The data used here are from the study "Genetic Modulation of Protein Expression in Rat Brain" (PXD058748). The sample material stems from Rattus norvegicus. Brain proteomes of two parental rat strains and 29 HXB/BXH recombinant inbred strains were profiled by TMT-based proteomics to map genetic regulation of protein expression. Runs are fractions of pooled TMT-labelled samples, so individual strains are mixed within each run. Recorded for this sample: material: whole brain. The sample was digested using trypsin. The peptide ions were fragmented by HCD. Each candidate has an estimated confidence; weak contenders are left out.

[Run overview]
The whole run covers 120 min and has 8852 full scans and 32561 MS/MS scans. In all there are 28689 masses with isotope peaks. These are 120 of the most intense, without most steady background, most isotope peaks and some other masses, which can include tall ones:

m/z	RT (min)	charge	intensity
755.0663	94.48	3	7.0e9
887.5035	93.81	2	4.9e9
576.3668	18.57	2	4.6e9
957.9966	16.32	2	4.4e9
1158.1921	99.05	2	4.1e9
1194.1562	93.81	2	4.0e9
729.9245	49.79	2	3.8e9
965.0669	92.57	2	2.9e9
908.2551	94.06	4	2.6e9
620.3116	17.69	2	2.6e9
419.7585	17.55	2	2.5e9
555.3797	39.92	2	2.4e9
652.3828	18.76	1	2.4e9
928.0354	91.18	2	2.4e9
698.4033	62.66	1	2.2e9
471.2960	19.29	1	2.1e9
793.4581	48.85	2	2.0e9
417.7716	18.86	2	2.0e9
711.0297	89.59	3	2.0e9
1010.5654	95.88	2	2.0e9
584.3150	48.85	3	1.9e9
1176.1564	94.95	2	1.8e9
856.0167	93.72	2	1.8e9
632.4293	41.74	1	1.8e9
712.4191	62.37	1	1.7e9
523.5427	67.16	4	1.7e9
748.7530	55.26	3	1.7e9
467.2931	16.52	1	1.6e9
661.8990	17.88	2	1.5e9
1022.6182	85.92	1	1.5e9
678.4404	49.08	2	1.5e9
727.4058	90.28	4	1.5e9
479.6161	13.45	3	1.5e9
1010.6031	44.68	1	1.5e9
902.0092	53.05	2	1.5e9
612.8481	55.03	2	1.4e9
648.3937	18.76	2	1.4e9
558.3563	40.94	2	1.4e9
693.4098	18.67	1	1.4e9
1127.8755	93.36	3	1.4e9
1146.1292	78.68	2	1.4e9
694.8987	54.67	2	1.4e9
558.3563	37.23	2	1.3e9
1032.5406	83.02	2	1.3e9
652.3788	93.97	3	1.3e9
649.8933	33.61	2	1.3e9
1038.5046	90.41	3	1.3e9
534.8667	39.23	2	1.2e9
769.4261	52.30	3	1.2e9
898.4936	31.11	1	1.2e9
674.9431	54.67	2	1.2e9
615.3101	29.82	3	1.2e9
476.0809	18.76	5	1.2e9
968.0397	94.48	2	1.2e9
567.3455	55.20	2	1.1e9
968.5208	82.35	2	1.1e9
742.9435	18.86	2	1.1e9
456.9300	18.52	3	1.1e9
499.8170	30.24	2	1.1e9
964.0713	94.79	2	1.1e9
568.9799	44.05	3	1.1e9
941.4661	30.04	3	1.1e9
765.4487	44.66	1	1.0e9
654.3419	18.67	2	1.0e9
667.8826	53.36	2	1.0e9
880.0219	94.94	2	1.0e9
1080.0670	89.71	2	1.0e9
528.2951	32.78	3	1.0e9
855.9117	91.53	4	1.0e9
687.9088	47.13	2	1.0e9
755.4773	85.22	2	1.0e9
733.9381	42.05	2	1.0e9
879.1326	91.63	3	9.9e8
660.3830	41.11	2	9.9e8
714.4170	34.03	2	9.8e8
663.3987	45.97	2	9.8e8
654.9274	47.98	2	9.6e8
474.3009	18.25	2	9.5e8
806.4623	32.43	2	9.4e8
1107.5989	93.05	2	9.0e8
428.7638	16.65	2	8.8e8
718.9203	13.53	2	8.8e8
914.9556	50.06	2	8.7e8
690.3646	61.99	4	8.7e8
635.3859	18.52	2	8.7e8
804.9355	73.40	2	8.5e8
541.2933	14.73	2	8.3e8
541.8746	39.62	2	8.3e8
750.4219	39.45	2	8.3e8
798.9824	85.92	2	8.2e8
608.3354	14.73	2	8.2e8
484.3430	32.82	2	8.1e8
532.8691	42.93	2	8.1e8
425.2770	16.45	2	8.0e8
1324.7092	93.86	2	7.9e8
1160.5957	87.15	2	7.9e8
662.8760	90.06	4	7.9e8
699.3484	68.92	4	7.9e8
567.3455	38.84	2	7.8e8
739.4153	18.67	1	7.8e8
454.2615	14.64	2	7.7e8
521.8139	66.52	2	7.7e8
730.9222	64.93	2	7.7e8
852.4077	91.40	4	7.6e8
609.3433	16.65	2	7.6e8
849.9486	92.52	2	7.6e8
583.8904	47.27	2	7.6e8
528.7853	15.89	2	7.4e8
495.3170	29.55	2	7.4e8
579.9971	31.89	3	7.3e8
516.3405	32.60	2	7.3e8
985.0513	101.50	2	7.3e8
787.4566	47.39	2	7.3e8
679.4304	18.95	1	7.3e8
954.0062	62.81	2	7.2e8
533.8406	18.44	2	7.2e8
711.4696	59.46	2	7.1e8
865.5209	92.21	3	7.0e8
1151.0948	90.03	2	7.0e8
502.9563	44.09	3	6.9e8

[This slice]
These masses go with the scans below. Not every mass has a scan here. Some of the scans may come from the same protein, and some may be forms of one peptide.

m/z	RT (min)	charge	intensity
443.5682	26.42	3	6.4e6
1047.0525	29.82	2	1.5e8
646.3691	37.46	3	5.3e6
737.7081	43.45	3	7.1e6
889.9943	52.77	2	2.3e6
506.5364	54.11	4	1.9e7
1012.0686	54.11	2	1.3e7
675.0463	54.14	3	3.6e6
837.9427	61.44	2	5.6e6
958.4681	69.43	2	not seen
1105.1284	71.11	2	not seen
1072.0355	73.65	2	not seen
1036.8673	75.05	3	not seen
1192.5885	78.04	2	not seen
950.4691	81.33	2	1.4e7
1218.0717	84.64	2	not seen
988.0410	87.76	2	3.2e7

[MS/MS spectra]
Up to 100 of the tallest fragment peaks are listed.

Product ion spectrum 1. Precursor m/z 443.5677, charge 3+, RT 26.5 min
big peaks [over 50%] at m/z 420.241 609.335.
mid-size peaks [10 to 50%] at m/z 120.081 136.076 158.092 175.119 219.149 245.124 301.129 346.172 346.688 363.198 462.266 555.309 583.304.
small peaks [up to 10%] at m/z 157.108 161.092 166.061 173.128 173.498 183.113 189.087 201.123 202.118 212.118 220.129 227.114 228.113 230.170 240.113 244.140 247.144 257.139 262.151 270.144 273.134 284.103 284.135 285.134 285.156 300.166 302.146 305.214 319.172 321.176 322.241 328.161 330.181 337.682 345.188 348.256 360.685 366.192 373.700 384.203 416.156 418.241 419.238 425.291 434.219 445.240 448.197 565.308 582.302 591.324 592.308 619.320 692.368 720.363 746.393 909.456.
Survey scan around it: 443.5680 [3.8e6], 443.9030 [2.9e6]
Explained peaks:
120.081: imm F
136.076: imm Y
157.108: y1-H2O
158.092: y1-NH3
161.092: internal TS-CO
173.128: internal VT-CO
175.119: y1
183.113: internal VT-H2O
189.087: internal TS
201.123: internal VT
219.149: internal FV-CO
244.140: y2-H2O
245.124: y2-NH3
247.144: internal FV
257.139: internal HF-CO
262.151: y2
273.134: internal YH-CO
285.134: internal HF
301.129: internal YH
305.214: intact tag
345.188: y3-H2O
346.172: y3-NH3
360.685: b3 2+
363.198: y3
373.700: y6 2+
384.203: internal HFV
420.241: b1
434.219: b4 2+
445.240: y4-NH3
448.197: internal YHF
462.266: y4
555.309: a2
583.304: b2
591.324: y5-H2O
592.308: y5-NH3
609.335: y5
692.368: a3
720.363: b3
746.393: y6
909.456: y7
Ranking:
#1 [TMTpro]-DYHFVTSR	secure, 99%

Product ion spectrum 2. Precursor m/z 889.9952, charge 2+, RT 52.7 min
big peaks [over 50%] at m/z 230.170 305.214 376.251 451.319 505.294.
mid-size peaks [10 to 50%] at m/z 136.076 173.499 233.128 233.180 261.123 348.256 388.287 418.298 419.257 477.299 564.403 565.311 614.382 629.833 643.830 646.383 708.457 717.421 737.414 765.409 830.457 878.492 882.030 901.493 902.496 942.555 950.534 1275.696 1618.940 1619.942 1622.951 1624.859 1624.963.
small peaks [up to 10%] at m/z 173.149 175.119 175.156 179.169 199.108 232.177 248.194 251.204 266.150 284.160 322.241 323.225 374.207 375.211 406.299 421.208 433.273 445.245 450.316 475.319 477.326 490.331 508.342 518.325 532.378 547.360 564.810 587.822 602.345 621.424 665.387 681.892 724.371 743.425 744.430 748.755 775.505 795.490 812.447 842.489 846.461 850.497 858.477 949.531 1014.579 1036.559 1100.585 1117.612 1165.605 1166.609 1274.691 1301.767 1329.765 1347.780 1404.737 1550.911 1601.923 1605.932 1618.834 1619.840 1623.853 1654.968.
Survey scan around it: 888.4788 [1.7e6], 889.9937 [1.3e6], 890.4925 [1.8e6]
Explained peaks:
136.076: imm Y
305.214: intact tag
348.256: a1
374.207: internal PYI
376.251: b1
445.245: internal PYIA
451.319: y1
477.299: a2
505.294: b2
602.345: b3
614.382: y2
737.414: a4
743.425: y3
765.409: b4
812.447: y4-H2O
830.457: y4
850.497: a5
878.492: b5
901.493: y5
949.531: b6
1014.579: y6
1036.559: b7
1165.605: b8
1274.691: y8
Ranking:
#1 [TMTpro]-AEPYIASEYK[TMTpro]	secure, 99%

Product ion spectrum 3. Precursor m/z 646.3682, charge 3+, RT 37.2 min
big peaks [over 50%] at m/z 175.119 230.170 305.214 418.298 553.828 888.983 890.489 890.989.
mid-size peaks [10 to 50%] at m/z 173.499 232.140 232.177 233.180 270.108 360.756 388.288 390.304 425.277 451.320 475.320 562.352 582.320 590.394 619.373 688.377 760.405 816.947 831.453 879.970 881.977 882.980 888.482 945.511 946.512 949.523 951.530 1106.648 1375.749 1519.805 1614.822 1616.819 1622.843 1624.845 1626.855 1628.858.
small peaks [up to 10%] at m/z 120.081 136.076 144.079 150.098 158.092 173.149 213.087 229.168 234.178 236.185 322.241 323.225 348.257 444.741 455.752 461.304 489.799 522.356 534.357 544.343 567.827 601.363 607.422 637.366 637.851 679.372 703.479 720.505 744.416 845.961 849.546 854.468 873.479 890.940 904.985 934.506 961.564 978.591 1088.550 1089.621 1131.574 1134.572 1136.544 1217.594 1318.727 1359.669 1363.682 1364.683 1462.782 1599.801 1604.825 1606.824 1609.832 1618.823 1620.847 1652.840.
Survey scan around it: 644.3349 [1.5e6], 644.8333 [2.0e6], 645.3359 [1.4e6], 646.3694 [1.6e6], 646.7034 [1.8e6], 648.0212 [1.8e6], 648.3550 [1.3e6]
Explained peaks:
158.092: y1-NH3
175.119: y1
213.087: internal PD
270.108: internal GPD
305.214: intact tag
360.756: y3 2+
390.304: a1
418.298: b1
425.277: y4 2+
475.320: b2
489.799: y5 2+
534.357: a3
544.343: b3-H2O
553.828: y7 2+
562.352: b3
590.394: y2-NH3
601.363: b4-H2O
607.422: y2
619.373: b4
679.372: y10-H2O 2+
688.377: y10 2+
703.479: y3-NH3
720.505: y3
760.405: y12 2+
831.453: b6
849.546: y4
873.479: b12-NH3 2+
888.482: b7
961.564: y5-NH3
978.591: y5
1088.550: b9
1089.621: y7-NH3
1106.648: y7
1217.594: b10
1318.727: y9
1375.749: y10
1462.782: y11
1519.805: y12
Ranking:
#1 [TMTpro]-LGSGPDGAEEIK[TMTpro]R	secure, 99%

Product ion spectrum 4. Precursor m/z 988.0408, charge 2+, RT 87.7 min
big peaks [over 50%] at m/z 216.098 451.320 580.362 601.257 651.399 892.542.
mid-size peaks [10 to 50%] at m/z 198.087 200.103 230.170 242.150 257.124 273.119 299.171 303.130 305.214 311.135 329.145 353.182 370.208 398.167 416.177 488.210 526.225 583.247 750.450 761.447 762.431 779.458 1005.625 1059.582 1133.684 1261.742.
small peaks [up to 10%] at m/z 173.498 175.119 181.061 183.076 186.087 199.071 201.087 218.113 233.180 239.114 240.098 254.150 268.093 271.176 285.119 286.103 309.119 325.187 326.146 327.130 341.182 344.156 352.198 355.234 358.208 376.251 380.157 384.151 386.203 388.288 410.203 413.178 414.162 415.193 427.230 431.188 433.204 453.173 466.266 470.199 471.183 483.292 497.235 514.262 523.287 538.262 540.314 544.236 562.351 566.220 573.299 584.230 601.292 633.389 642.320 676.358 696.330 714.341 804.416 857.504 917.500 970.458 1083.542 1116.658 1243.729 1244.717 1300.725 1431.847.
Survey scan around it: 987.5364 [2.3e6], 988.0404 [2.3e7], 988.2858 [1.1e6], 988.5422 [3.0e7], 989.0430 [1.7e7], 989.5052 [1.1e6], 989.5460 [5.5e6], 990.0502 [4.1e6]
Explained peaks:
183.076: b2-H2O
186.087: internal QG
198.087: internal SQ-H2O
200.103: internal QA
201.087: b2
216.098: internal SQ
242.150: internal IQ
257.124: internal QQ
273.119: internal SQG
285.119: internal SQS-H2O
299.171: internal QGI
303.130: internal SQS
305.214: intact tag
311.135: b3-H2O
326.146: internal QSQ-H2O
329.145: b3
344.156: internal QSQ
355.234: internal QLL
370.208: internal IQQ
386.203: internal SQGI
398.167: b4-H2O
416.177: b4
427.230: internal QGIQ
431.188: internal SQSQ
451.320: y1
483.292: internal IQQL
526.225: b5-H2O
544.236: b5
562.351: y2-H2O
580.362: y2
583.247: b6-H2O
584.230: b6-NH3
601.257: b6
633.389: y3-H2O
651.399: y3
696.330: b7-H2O
714.341: b7
761.447: y4-H2O
762.431: y4-NH3
779.458: y4
892.542: y5
970.458: b9
1005.625: y6
1083.542: b10
1116.658: y7-NH3
1133.684: y7
1243.729: y8-H2O
1244.717: y8-NH3
1261.742: y8
1431.847: y10
Ranking:
#1 [Acetyl]-ASQSQGIQQLLQAEK[TMTpro]	secure, 99%

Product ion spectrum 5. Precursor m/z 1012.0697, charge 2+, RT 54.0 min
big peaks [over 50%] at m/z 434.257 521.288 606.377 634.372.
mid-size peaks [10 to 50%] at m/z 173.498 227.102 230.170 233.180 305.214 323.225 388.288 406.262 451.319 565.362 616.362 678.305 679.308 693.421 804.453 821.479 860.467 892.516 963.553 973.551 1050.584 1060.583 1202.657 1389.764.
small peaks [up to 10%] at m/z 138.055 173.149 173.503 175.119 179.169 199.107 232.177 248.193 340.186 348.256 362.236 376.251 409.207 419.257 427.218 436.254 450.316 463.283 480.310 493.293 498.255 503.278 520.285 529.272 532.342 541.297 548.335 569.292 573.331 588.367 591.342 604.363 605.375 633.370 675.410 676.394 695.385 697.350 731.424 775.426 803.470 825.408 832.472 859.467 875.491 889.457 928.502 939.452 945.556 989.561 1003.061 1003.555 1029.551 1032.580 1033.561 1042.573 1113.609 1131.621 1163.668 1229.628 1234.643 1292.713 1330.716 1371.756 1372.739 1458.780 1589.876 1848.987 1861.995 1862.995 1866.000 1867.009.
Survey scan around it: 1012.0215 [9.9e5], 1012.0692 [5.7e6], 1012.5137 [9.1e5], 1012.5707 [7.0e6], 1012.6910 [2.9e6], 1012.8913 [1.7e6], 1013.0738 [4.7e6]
Explained peaks:
199.107: internal PE-CO
227.102: internal PE
305.214: intact tag
340.186: internal LPE
406.262: a1
427.218: internal SLPE
434.257: b1
451.319: y1
493.293: a2
498.255: internal PELSA
503.278: b2-H2O
521.288: b2
548.335: y2-NH3
565.362: y2
569.292: internal PELSAA
573.331: y8-H2O 2+
606.377: a3
616.362: b3-H2O
634.372: b3
675.410: y3-H2O
676.394: y3-NH3
693.421: y3
695.385: y10 2+
731.424: b4
803.470: y4-H2O
804.453: y4-NH3
821.479: y4
832.472: a5
860.467: b5
875.491: y5-NH3
892.516: y5
945.556: a6
963.553: y6
973.551: b6
1003.061: precursor-H2O 2+
1003.555: precursor-NH3 2+
1032.580: y7-H2O
1033.561: y7-NH3
1042.573: b7-H2O
1050.584: y7
1060.583: b7
1113.609: b8-H2O
1131.621: b8
1163.668: y8
1202.657: b9
1292.713: y9
1330.716: b10
1371.756: y10-H2O
1372.739: y10-NH3
1389.764: y10
1458.780: b11
1589.876: y12
Ranking:
#1 [TMTpro]-ESLPELSAAQQNK[TMTpro]	secure, 99%

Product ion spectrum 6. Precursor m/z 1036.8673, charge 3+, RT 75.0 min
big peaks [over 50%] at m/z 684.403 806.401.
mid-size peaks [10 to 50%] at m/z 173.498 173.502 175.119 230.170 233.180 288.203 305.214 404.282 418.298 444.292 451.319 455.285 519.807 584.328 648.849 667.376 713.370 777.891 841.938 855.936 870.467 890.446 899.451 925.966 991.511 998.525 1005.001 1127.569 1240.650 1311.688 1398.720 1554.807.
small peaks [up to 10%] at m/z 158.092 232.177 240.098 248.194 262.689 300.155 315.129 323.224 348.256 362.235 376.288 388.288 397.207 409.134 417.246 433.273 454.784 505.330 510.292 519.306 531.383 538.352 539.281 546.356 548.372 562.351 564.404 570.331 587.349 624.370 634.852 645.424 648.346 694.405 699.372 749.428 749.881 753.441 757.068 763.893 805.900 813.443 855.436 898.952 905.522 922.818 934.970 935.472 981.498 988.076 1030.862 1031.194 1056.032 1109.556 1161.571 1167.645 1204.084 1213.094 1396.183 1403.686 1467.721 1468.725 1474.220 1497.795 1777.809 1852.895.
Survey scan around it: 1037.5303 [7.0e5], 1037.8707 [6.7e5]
Explained peaks:
158.092: y1-NH3
175.119: y1
288.203: y2
300.155: internal GLE
305.214: intact tag
315.129: internal EQG
362.235: b1
397.207: internal EPGL
417.246: y3
455.285: b3 2+
510.292: internal PGLEL
519.807: b4 2+
584.328: b5 2+
587.349: y5
648.849: b6 2+
667.376: y6-NH3
684.403: y6
713.370: b7 2+
777.891: b8 2+
806.401: b9 2+
813.443: y7
855.936: b10 2+
870.467: y8
890.446: b11-H2O 2+
899.451: b11 2+
925.966: b12-H2O 2+
934.970: b12 2+
935.472: b12 2+ iso1
981.498: y9-NH3
991.511: b13 2+
998.525: y9
1030.862: precursor-H2O 3+
1031.194: precursor-NH3 3+
1056.032: b14 2+
1109.556: y10-H2O
1127.569: y10
1167.645: b5
1204.084: b17-H2O 2+
1213.094: b17 2+
1240.650: y11
1311.688: y12
1398.720: y13
1497.795: y14
Ranking:
#1 [TMTpro]-GK[TMTpro]DEEEEEGVSALEQGEPGLELR	secure, 99%

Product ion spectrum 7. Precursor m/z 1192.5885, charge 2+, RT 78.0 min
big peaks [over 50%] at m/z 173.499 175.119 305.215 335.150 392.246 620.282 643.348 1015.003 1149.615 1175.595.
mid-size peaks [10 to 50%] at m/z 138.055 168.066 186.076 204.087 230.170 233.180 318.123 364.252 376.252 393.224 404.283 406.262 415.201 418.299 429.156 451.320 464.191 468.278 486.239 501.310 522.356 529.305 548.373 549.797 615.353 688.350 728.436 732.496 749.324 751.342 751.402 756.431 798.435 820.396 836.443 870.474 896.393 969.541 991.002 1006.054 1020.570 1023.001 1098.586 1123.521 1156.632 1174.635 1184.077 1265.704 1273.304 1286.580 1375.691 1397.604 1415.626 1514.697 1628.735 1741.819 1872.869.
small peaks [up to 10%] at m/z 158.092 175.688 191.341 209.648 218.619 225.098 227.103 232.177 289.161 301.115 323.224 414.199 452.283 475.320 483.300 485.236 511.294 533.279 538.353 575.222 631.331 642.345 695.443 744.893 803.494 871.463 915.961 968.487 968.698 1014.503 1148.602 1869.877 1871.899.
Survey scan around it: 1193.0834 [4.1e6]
Explained peaks:
158.092: y1-NH3
175.119: y1
305.215: intact tag
318.123: y2-NH3
335.150: y2
364.252: a1
392.246: b1
464.191: y3
501.310: a2
511.294: b2-H2O
529.305: b2
615.353: a3
620.282: y5
631.331: b8 2+
643.348: b3
688.350: b9 2+
728.436: a4
744.893: b10 2+
749.324: y6
756.431: b4
870.474: b5
896.393: y7
969.541: b6
1098.586: b7
1123.521: y9
1184.077: precursor-NH3 2+
1286.580: y10
1375.691: b9
1397.604: y11-H2O
1415.626: y11
1514.697: y12
1628.735: y13
1741.819: y14
Ranking:
#1 [TMTpro]-SHNLNVEYNIFEGVEC[Carbamidomethyl]R	secure, 99%

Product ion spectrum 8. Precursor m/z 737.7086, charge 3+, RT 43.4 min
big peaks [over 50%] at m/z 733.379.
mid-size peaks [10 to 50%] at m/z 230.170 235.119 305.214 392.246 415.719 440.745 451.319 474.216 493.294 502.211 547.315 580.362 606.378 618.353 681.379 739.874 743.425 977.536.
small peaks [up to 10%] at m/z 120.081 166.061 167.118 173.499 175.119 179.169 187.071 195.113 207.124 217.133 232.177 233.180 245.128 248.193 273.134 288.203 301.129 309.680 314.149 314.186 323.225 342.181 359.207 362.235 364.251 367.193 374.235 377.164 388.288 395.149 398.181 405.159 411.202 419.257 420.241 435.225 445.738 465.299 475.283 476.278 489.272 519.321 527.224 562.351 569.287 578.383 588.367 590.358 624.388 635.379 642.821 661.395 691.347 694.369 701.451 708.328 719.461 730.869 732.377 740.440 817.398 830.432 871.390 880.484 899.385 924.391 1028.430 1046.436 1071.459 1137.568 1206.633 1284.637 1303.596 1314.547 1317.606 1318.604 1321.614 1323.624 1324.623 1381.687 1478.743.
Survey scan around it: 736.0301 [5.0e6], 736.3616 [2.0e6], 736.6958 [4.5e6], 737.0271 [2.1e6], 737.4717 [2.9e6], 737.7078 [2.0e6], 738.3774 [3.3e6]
Explained peaks:
120.081: imm F
167.118: internal PP-CO
187.071: internal AD
195.113: internal PP
207.124: internal PH-CO
217.133: internal PF-CO
235.119: internal PH
245.128: internal PF
273.134: internal HY-CO
301.129: internal HY
305.214: intact tag
342.181: internal PPF
362.235: b1
395.149: internal C[Carbamidomethyl]PH
398.181: internal PHY
405.159: internal PFC[Carbamidomethyl]
419.257: b2
440.745: y4 2+
451.319: y1
476.278: b3
489.272: y5 2+
502.211: internal PPFC[Carbamidomethyl]
519.321: a4
527.224: internal PHYE
547.315: b4
562.351: y2-H2O
569.287: y6 2+
580.362: y2
590.358: a5
618.353: b5
642.821: y7 2+
691.347: y8 2+
730.869: y9-H2O 2+
733.379: b6
739.874: y9 2+
743.425: y3
830.432: b7
880.484: y4
977.536: y5
1137.568: y6
1284.637: y7
1381.687: y8
1478.743: y9
Ranking:
#1 [TMTpro]-GGGAADPPFC[Carbamidomethyl]PHYEK[TMTpro]	secure, 99%

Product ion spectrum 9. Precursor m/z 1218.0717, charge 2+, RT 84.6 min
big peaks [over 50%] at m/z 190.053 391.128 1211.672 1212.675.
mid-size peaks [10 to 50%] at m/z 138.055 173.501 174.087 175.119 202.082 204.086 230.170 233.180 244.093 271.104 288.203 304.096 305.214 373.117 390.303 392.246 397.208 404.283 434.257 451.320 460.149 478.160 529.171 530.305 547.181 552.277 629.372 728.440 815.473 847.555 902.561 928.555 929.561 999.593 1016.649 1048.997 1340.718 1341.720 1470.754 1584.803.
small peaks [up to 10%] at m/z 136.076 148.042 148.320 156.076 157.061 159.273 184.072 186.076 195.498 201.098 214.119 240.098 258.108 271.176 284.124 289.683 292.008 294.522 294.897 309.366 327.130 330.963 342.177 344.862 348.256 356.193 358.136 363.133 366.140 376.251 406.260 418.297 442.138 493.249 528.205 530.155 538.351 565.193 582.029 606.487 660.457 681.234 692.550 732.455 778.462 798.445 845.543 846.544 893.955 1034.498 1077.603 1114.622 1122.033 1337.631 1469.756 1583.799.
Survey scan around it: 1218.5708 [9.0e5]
Explained peaks:
174.087: internal NS-CO
175.119: y1
184.072: internal NS-H2O
190.053: b1
202.082: internal NS
214.119: internal VN
240.098: b2-CH4SO
244.093: internal NE
271.176: y2-NH3
284.124: internal PDA
288.203: y2
304.096: b2
327.130: b3-CH4SO
342.177: internal VNQ
356.193: internal NQL
363.133: a3
373.117: b3-H2O
391.128: b3
397.208: internal PDAL
460.149: b4-H2O
478.160: b4
530.305: y4
547.181: b5-H2O
565.193: b5
629.372: y5
728.440: y6
798.445: y7-NH3
815.473: y7
928.555: y8
999.593: y9
1114.622: y10
1211.672: y11
1212.675: y11 iso1
1340.718: y12
1341.720: y12 iso1
1469.756: y13
1470.754: y13 iso1
1583.799: y14
Ranking:
#1 [Acetyl]-M[Oxidation]NSSSSTVNEEPDALSVVNQLR	secure, 99%

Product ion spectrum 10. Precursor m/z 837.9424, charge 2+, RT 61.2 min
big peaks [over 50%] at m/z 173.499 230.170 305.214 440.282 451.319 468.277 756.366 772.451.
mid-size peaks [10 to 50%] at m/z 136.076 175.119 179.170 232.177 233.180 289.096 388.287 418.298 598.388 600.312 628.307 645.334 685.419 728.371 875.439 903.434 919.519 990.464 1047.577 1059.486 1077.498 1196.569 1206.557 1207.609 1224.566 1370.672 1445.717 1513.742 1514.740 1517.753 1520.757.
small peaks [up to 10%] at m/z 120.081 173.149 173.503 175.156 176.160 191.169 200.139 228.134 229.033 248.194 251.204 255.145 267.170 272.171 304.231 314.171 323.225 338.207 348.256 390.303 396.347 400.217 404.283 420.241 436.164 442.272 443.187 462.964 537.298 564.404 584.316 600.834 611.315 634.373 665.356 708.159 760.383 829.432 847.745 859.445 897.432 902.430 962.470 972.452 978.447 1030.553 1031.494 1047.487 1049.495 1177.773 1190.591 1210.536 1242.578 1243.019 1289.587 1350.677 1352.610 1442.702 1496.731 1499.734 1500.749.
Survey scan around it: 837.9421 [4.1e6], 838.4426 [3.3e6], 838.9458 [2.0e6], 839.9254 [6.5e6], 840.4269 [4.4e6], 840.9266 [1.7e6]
Explained peaks:
120.081: imm F
136.076: imm Y
289.096: internal C[Carbamidomethyl]Q
305.214: intact tag
436.164: internal C[Carbamidomethyl]QF
440.282: a1
451.319: y1
468.277: b1
598.388: y2
600.312: a2
628.307: b2
685.419: y3
728.371: a3
756.366: b3
772.451: y4
829.432: precursor-NH3 2+
875.439: a4
903.434: b4
919.519: y5
962.470: a5
972.452: b5-H2O
990.464: b5
1030.553: y6-NH3
1047.577: y6
1059.486: b6-H2O
1077.498: b6
1190.591: y7-NH3
1196.569: a7
1206.557: b7-H2O
1207.609: y7
1224.566: b7
Ranking:
#1 [TMTpro]-YC[Carbamidomethyl]QFSSFK[TMTpro]	secure, 99%

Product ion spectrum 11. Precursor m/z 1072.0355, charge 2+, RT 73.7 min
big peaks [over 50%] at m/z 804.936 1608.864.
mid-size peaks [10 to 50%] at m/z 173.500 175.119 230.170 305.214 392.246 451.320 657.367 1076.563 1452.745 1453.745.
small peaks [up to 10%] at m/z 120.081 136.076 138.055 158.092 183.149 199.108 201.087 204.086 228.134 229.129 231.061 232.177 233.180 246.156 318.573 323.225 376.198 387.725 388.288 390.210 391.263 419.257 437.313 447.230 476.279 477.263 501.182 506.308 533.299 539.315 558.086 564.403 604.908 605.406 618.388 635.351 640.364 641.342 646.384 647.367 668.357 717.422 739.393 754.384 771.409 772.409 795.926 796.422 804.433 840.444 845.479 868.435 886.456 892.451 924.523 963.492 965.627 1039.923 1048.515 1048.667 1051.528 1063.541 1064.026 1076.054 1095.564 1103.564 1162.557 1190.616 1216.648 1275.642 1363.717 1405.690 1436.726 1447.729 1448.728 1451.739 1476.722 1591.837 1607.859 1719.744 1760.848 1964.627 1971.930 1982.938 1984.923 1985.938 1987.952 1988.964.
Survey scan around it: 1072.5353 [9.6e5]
Explained peaks:
120.081: imm F
136.076: imm Y
158.092: y1-NH3
175.119: y1
305.214: intact tag
390.210: y4
392.246: b1
447.230: y5
539.315: b2
640.364: a3
657.367: y7
668.357: b3
739.393: b4
754.384: y8-NH3
771.409: y8
840.444: a5
868.435: b5
1048.515: y10
1095.564: b7
1162.557: y11
1275.642: y12
Ranking:
#1 [TMTpro]-SFEAEINYNNPLGTGGR	secure, 99%

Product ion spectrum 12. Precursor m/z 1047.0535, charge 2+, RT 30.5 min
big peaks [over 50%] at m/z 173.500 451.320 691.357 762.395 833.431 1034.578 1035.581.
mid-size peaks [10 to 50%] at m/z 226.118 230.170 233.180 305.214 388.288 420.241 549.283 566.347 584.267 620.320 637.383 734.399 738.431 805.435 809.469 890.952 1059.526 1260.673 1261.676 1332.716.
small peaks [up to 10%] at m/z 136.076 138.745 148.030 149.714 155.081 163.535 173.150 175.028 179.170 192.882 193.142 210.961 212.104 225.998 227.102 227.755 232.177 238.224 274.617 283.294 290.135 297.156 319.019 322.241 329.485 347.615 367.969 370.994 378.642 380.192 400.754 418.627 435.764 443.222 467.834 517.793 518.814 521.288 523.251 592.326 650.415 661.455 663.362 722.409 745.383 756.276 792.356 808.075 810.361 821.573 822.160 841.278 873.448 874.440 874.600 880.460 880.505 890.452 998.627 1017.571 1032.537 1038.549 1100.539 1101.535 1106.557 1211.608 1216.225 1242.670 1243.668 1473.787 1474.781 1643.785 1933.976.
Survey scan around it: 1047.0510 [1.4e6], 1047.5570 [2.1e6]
Explained peaks:
155.081: internal PG
226.118: internal PGA
227.102: internal PE
297.156: internal PGAA
305.214: intact tag
420.241: b1
451.320: y1
517.793: y8 2+
521.288: a2
523.251: internal PEPGAA
549.283: b2
566.347: y2
592.326: a3
620.320: b3
637.383: y3
663.362: a4
691.357: b4
734.399: a5
738.431: y4
762.395: b5
805.435: a6
809.469: y5
833.431: b6
880.505: y6
1034.578: y8
1035.581: y8 iso1
1038.549: precursor-NH3 2+
1059.526: b8
1242.670: y10-H2O
1243.668: y10-H2O iso1
1260.673: y10
1473.787: y13
1474.781: y13 iso1
Ranking:
#1 [TMTpro]-DEAAAAPEPGAATADK[TMTpro]	secure, 99%

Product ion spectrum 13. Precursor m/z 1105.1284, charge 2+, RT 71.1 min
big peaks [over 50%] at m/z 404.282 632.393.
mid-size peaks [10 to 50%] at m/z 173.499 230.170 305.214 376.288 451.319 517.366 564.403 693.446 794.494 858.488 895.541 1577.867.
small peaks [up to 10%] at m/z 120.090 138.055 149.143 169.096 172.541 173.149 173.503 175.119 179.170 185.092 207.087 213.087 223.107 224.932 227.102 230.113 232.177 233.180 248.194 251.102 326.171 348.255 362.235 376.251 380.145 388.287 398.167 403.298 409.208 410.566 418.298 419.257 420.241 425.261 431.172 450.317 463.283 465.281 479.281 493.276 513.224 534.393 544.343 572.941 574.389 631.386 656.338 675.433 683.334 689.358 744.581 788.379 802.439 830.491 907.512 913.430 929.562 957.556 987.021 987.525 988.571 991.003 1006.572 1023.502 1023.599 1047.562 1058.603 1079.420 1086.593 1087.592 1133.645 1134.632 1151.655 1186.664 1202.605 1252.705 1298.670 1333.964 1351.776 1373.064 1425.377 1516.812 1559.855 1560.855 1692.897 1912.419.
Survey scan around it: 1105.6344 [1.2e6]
Explained peaks:
185.092: internal DP-CO
213.087: internal DP
227.102: internal PE
230.113: internal TQ
305.214: intact tag
326.171: internal LDP
376.288: a1
404.282: b1
451.319: y1
517.366: b2
564.403: y2
632.393: b3
675.433: y3-H2O
683.334: internal PEVTQQ
693.446: y3
794.494: y4
830.491: a5
858.488: b5
895.541: y5
929.562: a6
957.556: b6
1006.572: y6-NH3
1023.599: y6
1058.603: b7
1133.645: y7-H2O
1134.632: y7-NH3
1151.655: y7
1186.664: b8
1252.705: y8
1351.776: y9
1516.812: b11
1559.855: y11-H2O
1560.855: y11-NH3
1577.867: y11
1692.897: y12
Ranking:
#1 [TMTpro]-VLDPEVTQQTTELK[TMTpro]	secure, 99%

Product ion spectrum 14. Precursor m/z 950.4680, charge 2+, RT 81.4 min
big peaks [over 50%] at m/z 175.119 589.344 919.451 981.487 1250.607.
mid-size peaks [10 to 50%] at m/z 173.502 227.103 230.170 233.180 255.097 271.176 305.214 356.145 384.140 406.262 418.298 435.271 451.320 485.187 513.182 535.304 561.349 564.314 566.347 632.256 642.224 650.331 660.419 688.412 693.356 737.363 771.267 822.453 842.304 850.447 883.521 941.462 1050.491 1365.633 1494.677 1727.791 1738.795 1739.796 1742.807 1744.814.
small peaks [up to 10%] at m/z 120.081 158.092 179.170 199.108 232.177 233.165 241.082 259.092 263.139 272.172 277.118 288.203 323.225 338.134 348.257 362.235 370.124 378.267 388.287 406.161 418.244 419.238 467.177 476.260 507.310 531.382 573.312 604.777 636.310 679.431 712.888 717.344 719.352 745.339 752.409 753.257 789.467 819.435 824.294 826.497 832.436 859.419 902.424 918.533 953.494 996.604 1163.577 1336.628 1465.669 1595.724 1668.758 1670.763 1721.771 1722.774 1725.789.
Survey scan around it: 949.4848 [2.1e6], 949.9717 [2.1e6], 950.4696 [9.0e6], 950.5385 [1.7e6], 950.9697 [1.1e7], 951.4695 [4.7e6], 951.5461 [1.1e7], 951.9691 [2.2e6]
Explained peaks:
120.081: imm F
158.092: y1-NH3
175.119: y1
199.108: internal PE-CO
227.103: internal PE
241.082: internal EE-H2O
259.092: internal EE
271.176: y2-NH3
277.118: internal EF
288.203: y2
305.214: intact tag
338.134: internal PEE-H2O
356.145: internal PEE
378.267: a1
406.161: internal EEF
406.262: b1
418.244: y3-NH3
435.271: y3
485.187: internal PEEE
507.310: a2
535.304: b2
564.314: y4
632.256: internal PEEEF
650.331: b3
693.356: y5
719.352: b4-H2O
737.363: b4
745.339: internal PEEEFL
822.453: a5
832.436: b5-H2O
850.447: b5
902.424: y7-NH3
919.451: y7
941.462: precursor-H2O 2+
953.494: a6
981.487: b6
1050.491: y8
1163.577: y9
1250.607: y10
1336.628: b9
1365.633: y11
1465.669: b10
1494.677: y12
Ranking:
#1 [TMTpro]-TEDSLMPEEEFLR	secure, 99%

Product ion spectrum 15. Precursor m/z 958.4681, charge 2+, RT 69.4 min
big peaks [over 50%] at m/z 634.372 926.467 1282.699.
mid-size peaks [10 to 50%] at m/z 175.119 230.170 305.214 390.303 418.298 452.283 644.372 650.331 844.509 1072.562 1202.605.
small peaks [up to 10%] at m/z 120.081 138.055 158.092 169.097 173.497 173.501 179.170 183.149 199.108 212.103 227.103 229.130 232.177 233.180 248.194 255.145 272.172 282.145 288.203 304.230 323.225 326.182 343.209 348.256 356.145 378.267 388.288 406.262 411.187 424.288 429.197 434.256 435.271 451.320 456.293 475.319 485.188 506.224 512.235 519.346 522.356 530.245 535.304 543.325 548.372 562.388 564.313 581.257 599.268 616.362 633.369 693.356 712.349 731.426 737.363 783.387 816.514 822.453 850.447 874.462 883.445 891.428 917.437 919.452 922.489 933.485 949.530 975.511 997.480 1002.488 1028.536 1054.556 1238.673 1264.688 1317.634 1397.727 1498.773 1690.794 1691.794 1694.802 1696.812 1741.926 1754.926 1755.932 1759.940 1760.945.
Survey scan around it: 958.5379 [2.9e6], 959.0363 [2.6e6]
Against scan 14, the neutral mass is about 16.00 Da heavier. The peaks in common include scan 14's b4, b5, y1, y2, y3, y4, y5 and y7. Shifted by that mass: scan 14's b6 to 997.480.
Explained peaks:
120.081: imm F
158.092: y1-NH3
175.119: y1
288.203: y2
305.214: intact tag
378.267: a1
406.262: b1
435.271: y3
535.304: b2
564.313: y4
650.331: b3
693.356: y5
737.363: b4
822.453: a5
850.447: b5
919.452: y7
926.467: precursor-CH4SO 2+
933.485: b6-CH4SO
997.480: b6
1002.488: y8-CH4SO
1202.605: y10-CH4SO
1317.634: y11-CH4SO
Ranking:
#1 [TMTpro]-TEDSLM[Oxidation]PEEEFLR	probable, 90%
Probably mixed in: [TMTpro]-LTDPIPTTETSIAPR, 2+, precursor 958.54. Ions: y2 272.172, y3 343.209, y4 456.293, b2 519.346, y5 543.325, b3 634.372, y6 644.372, b4 731.426, b5 844.509, y8 874.462, y9 975.511, y10 1072.562, y12 1282.699, y13 1397.727, y14 1498.773

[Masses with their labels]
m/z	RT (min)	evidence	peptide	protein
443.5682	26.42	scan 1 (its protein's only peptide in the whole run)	[TMTpro]-DYHFVTSR	Dlg1 (rests on one peptide)
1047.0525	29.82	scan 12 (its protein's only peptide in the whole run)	[TMTpro]-DEAAAAPEPGAATADK[TMTpro]	Marcks (rests on one peptide)
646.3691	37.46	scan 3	[TMTpro]-LGSGPDGAEEIK[TMTpro]R	Rps6ka1
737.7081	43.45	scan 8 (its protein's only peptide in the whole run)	[TMTpro]-GGGAADPPFC[Carbamidomethyl]PHYEK[TMTpro]	Efnb3 (rests on one peptide)
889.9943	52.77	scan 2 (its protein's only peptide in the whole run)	[TMTpro]-AEPYIASEYK[TMTpro]	Dock9 (rests on one peptide)
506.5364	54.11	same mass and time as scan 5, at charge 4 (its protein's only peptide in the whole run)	[TMTpro]-ESLPELSAAQQNK[TMTpro]	Cops7b (rests on one peptide)
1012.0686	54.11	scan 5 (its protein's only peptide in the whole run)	[TMTpro]-ESLPELSAAQQNK[TMTpro]	Cops7b (rests on one peptide)
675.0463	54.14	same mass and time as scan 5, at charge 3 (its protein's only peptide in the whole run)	[TMTpro]-ESLPELSAAQQNK[TMTpro]	Cops7b (rests on one peptide)
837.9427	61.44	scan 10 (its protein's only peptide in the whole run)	[TMTpro]-YC[Carbamidomethyl]QFSSFK[TMTpro]	Dkk3 (rests on one peptide)
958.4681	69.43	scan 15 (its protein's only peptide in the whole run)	[TMTpro]-TEDSLM[Oxidation]PEEEFLR	Sf3a1 (rests on one peptide)
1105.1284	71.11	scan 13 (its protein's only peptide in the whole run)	[TMTpro]-VLDPEVTQQTTELK[TMTpro]	Ift20 (rests on one peptide)
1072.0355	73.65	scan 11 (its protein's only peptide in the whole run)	[TMTpro]-SFEAEINYNNPLGTGGR	Usp19 (rests on one peptide)
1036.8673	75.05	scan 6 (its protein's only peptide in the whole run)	[TMTpro]-GK[TMTpro]DEEEEEGVSALEQGEPGLELR	Hecw1 (rests on one peptide)
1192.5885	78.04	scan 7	[TMTpro]-SHNLNVEYNIFEGVEC[Carbamidomethyl]R	Dpysl4
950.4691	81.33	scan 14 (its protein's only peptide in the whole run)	[TMTpro]-TEDSLMPEEEFLR	Sf3a1 (rests on one peptide)
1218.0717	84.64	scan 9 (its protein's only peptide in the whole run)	[Acetyl]-M[Oxidation]NSSSSTVNEEPDALSVVNQLR	Armc1 (rests on one peptide)
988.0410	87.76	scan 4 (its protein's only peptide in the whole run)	[Acetyl]-ASQSQGIQQLLQAEK[TMTpro]	Atp6v1g2 (rests on one peptide)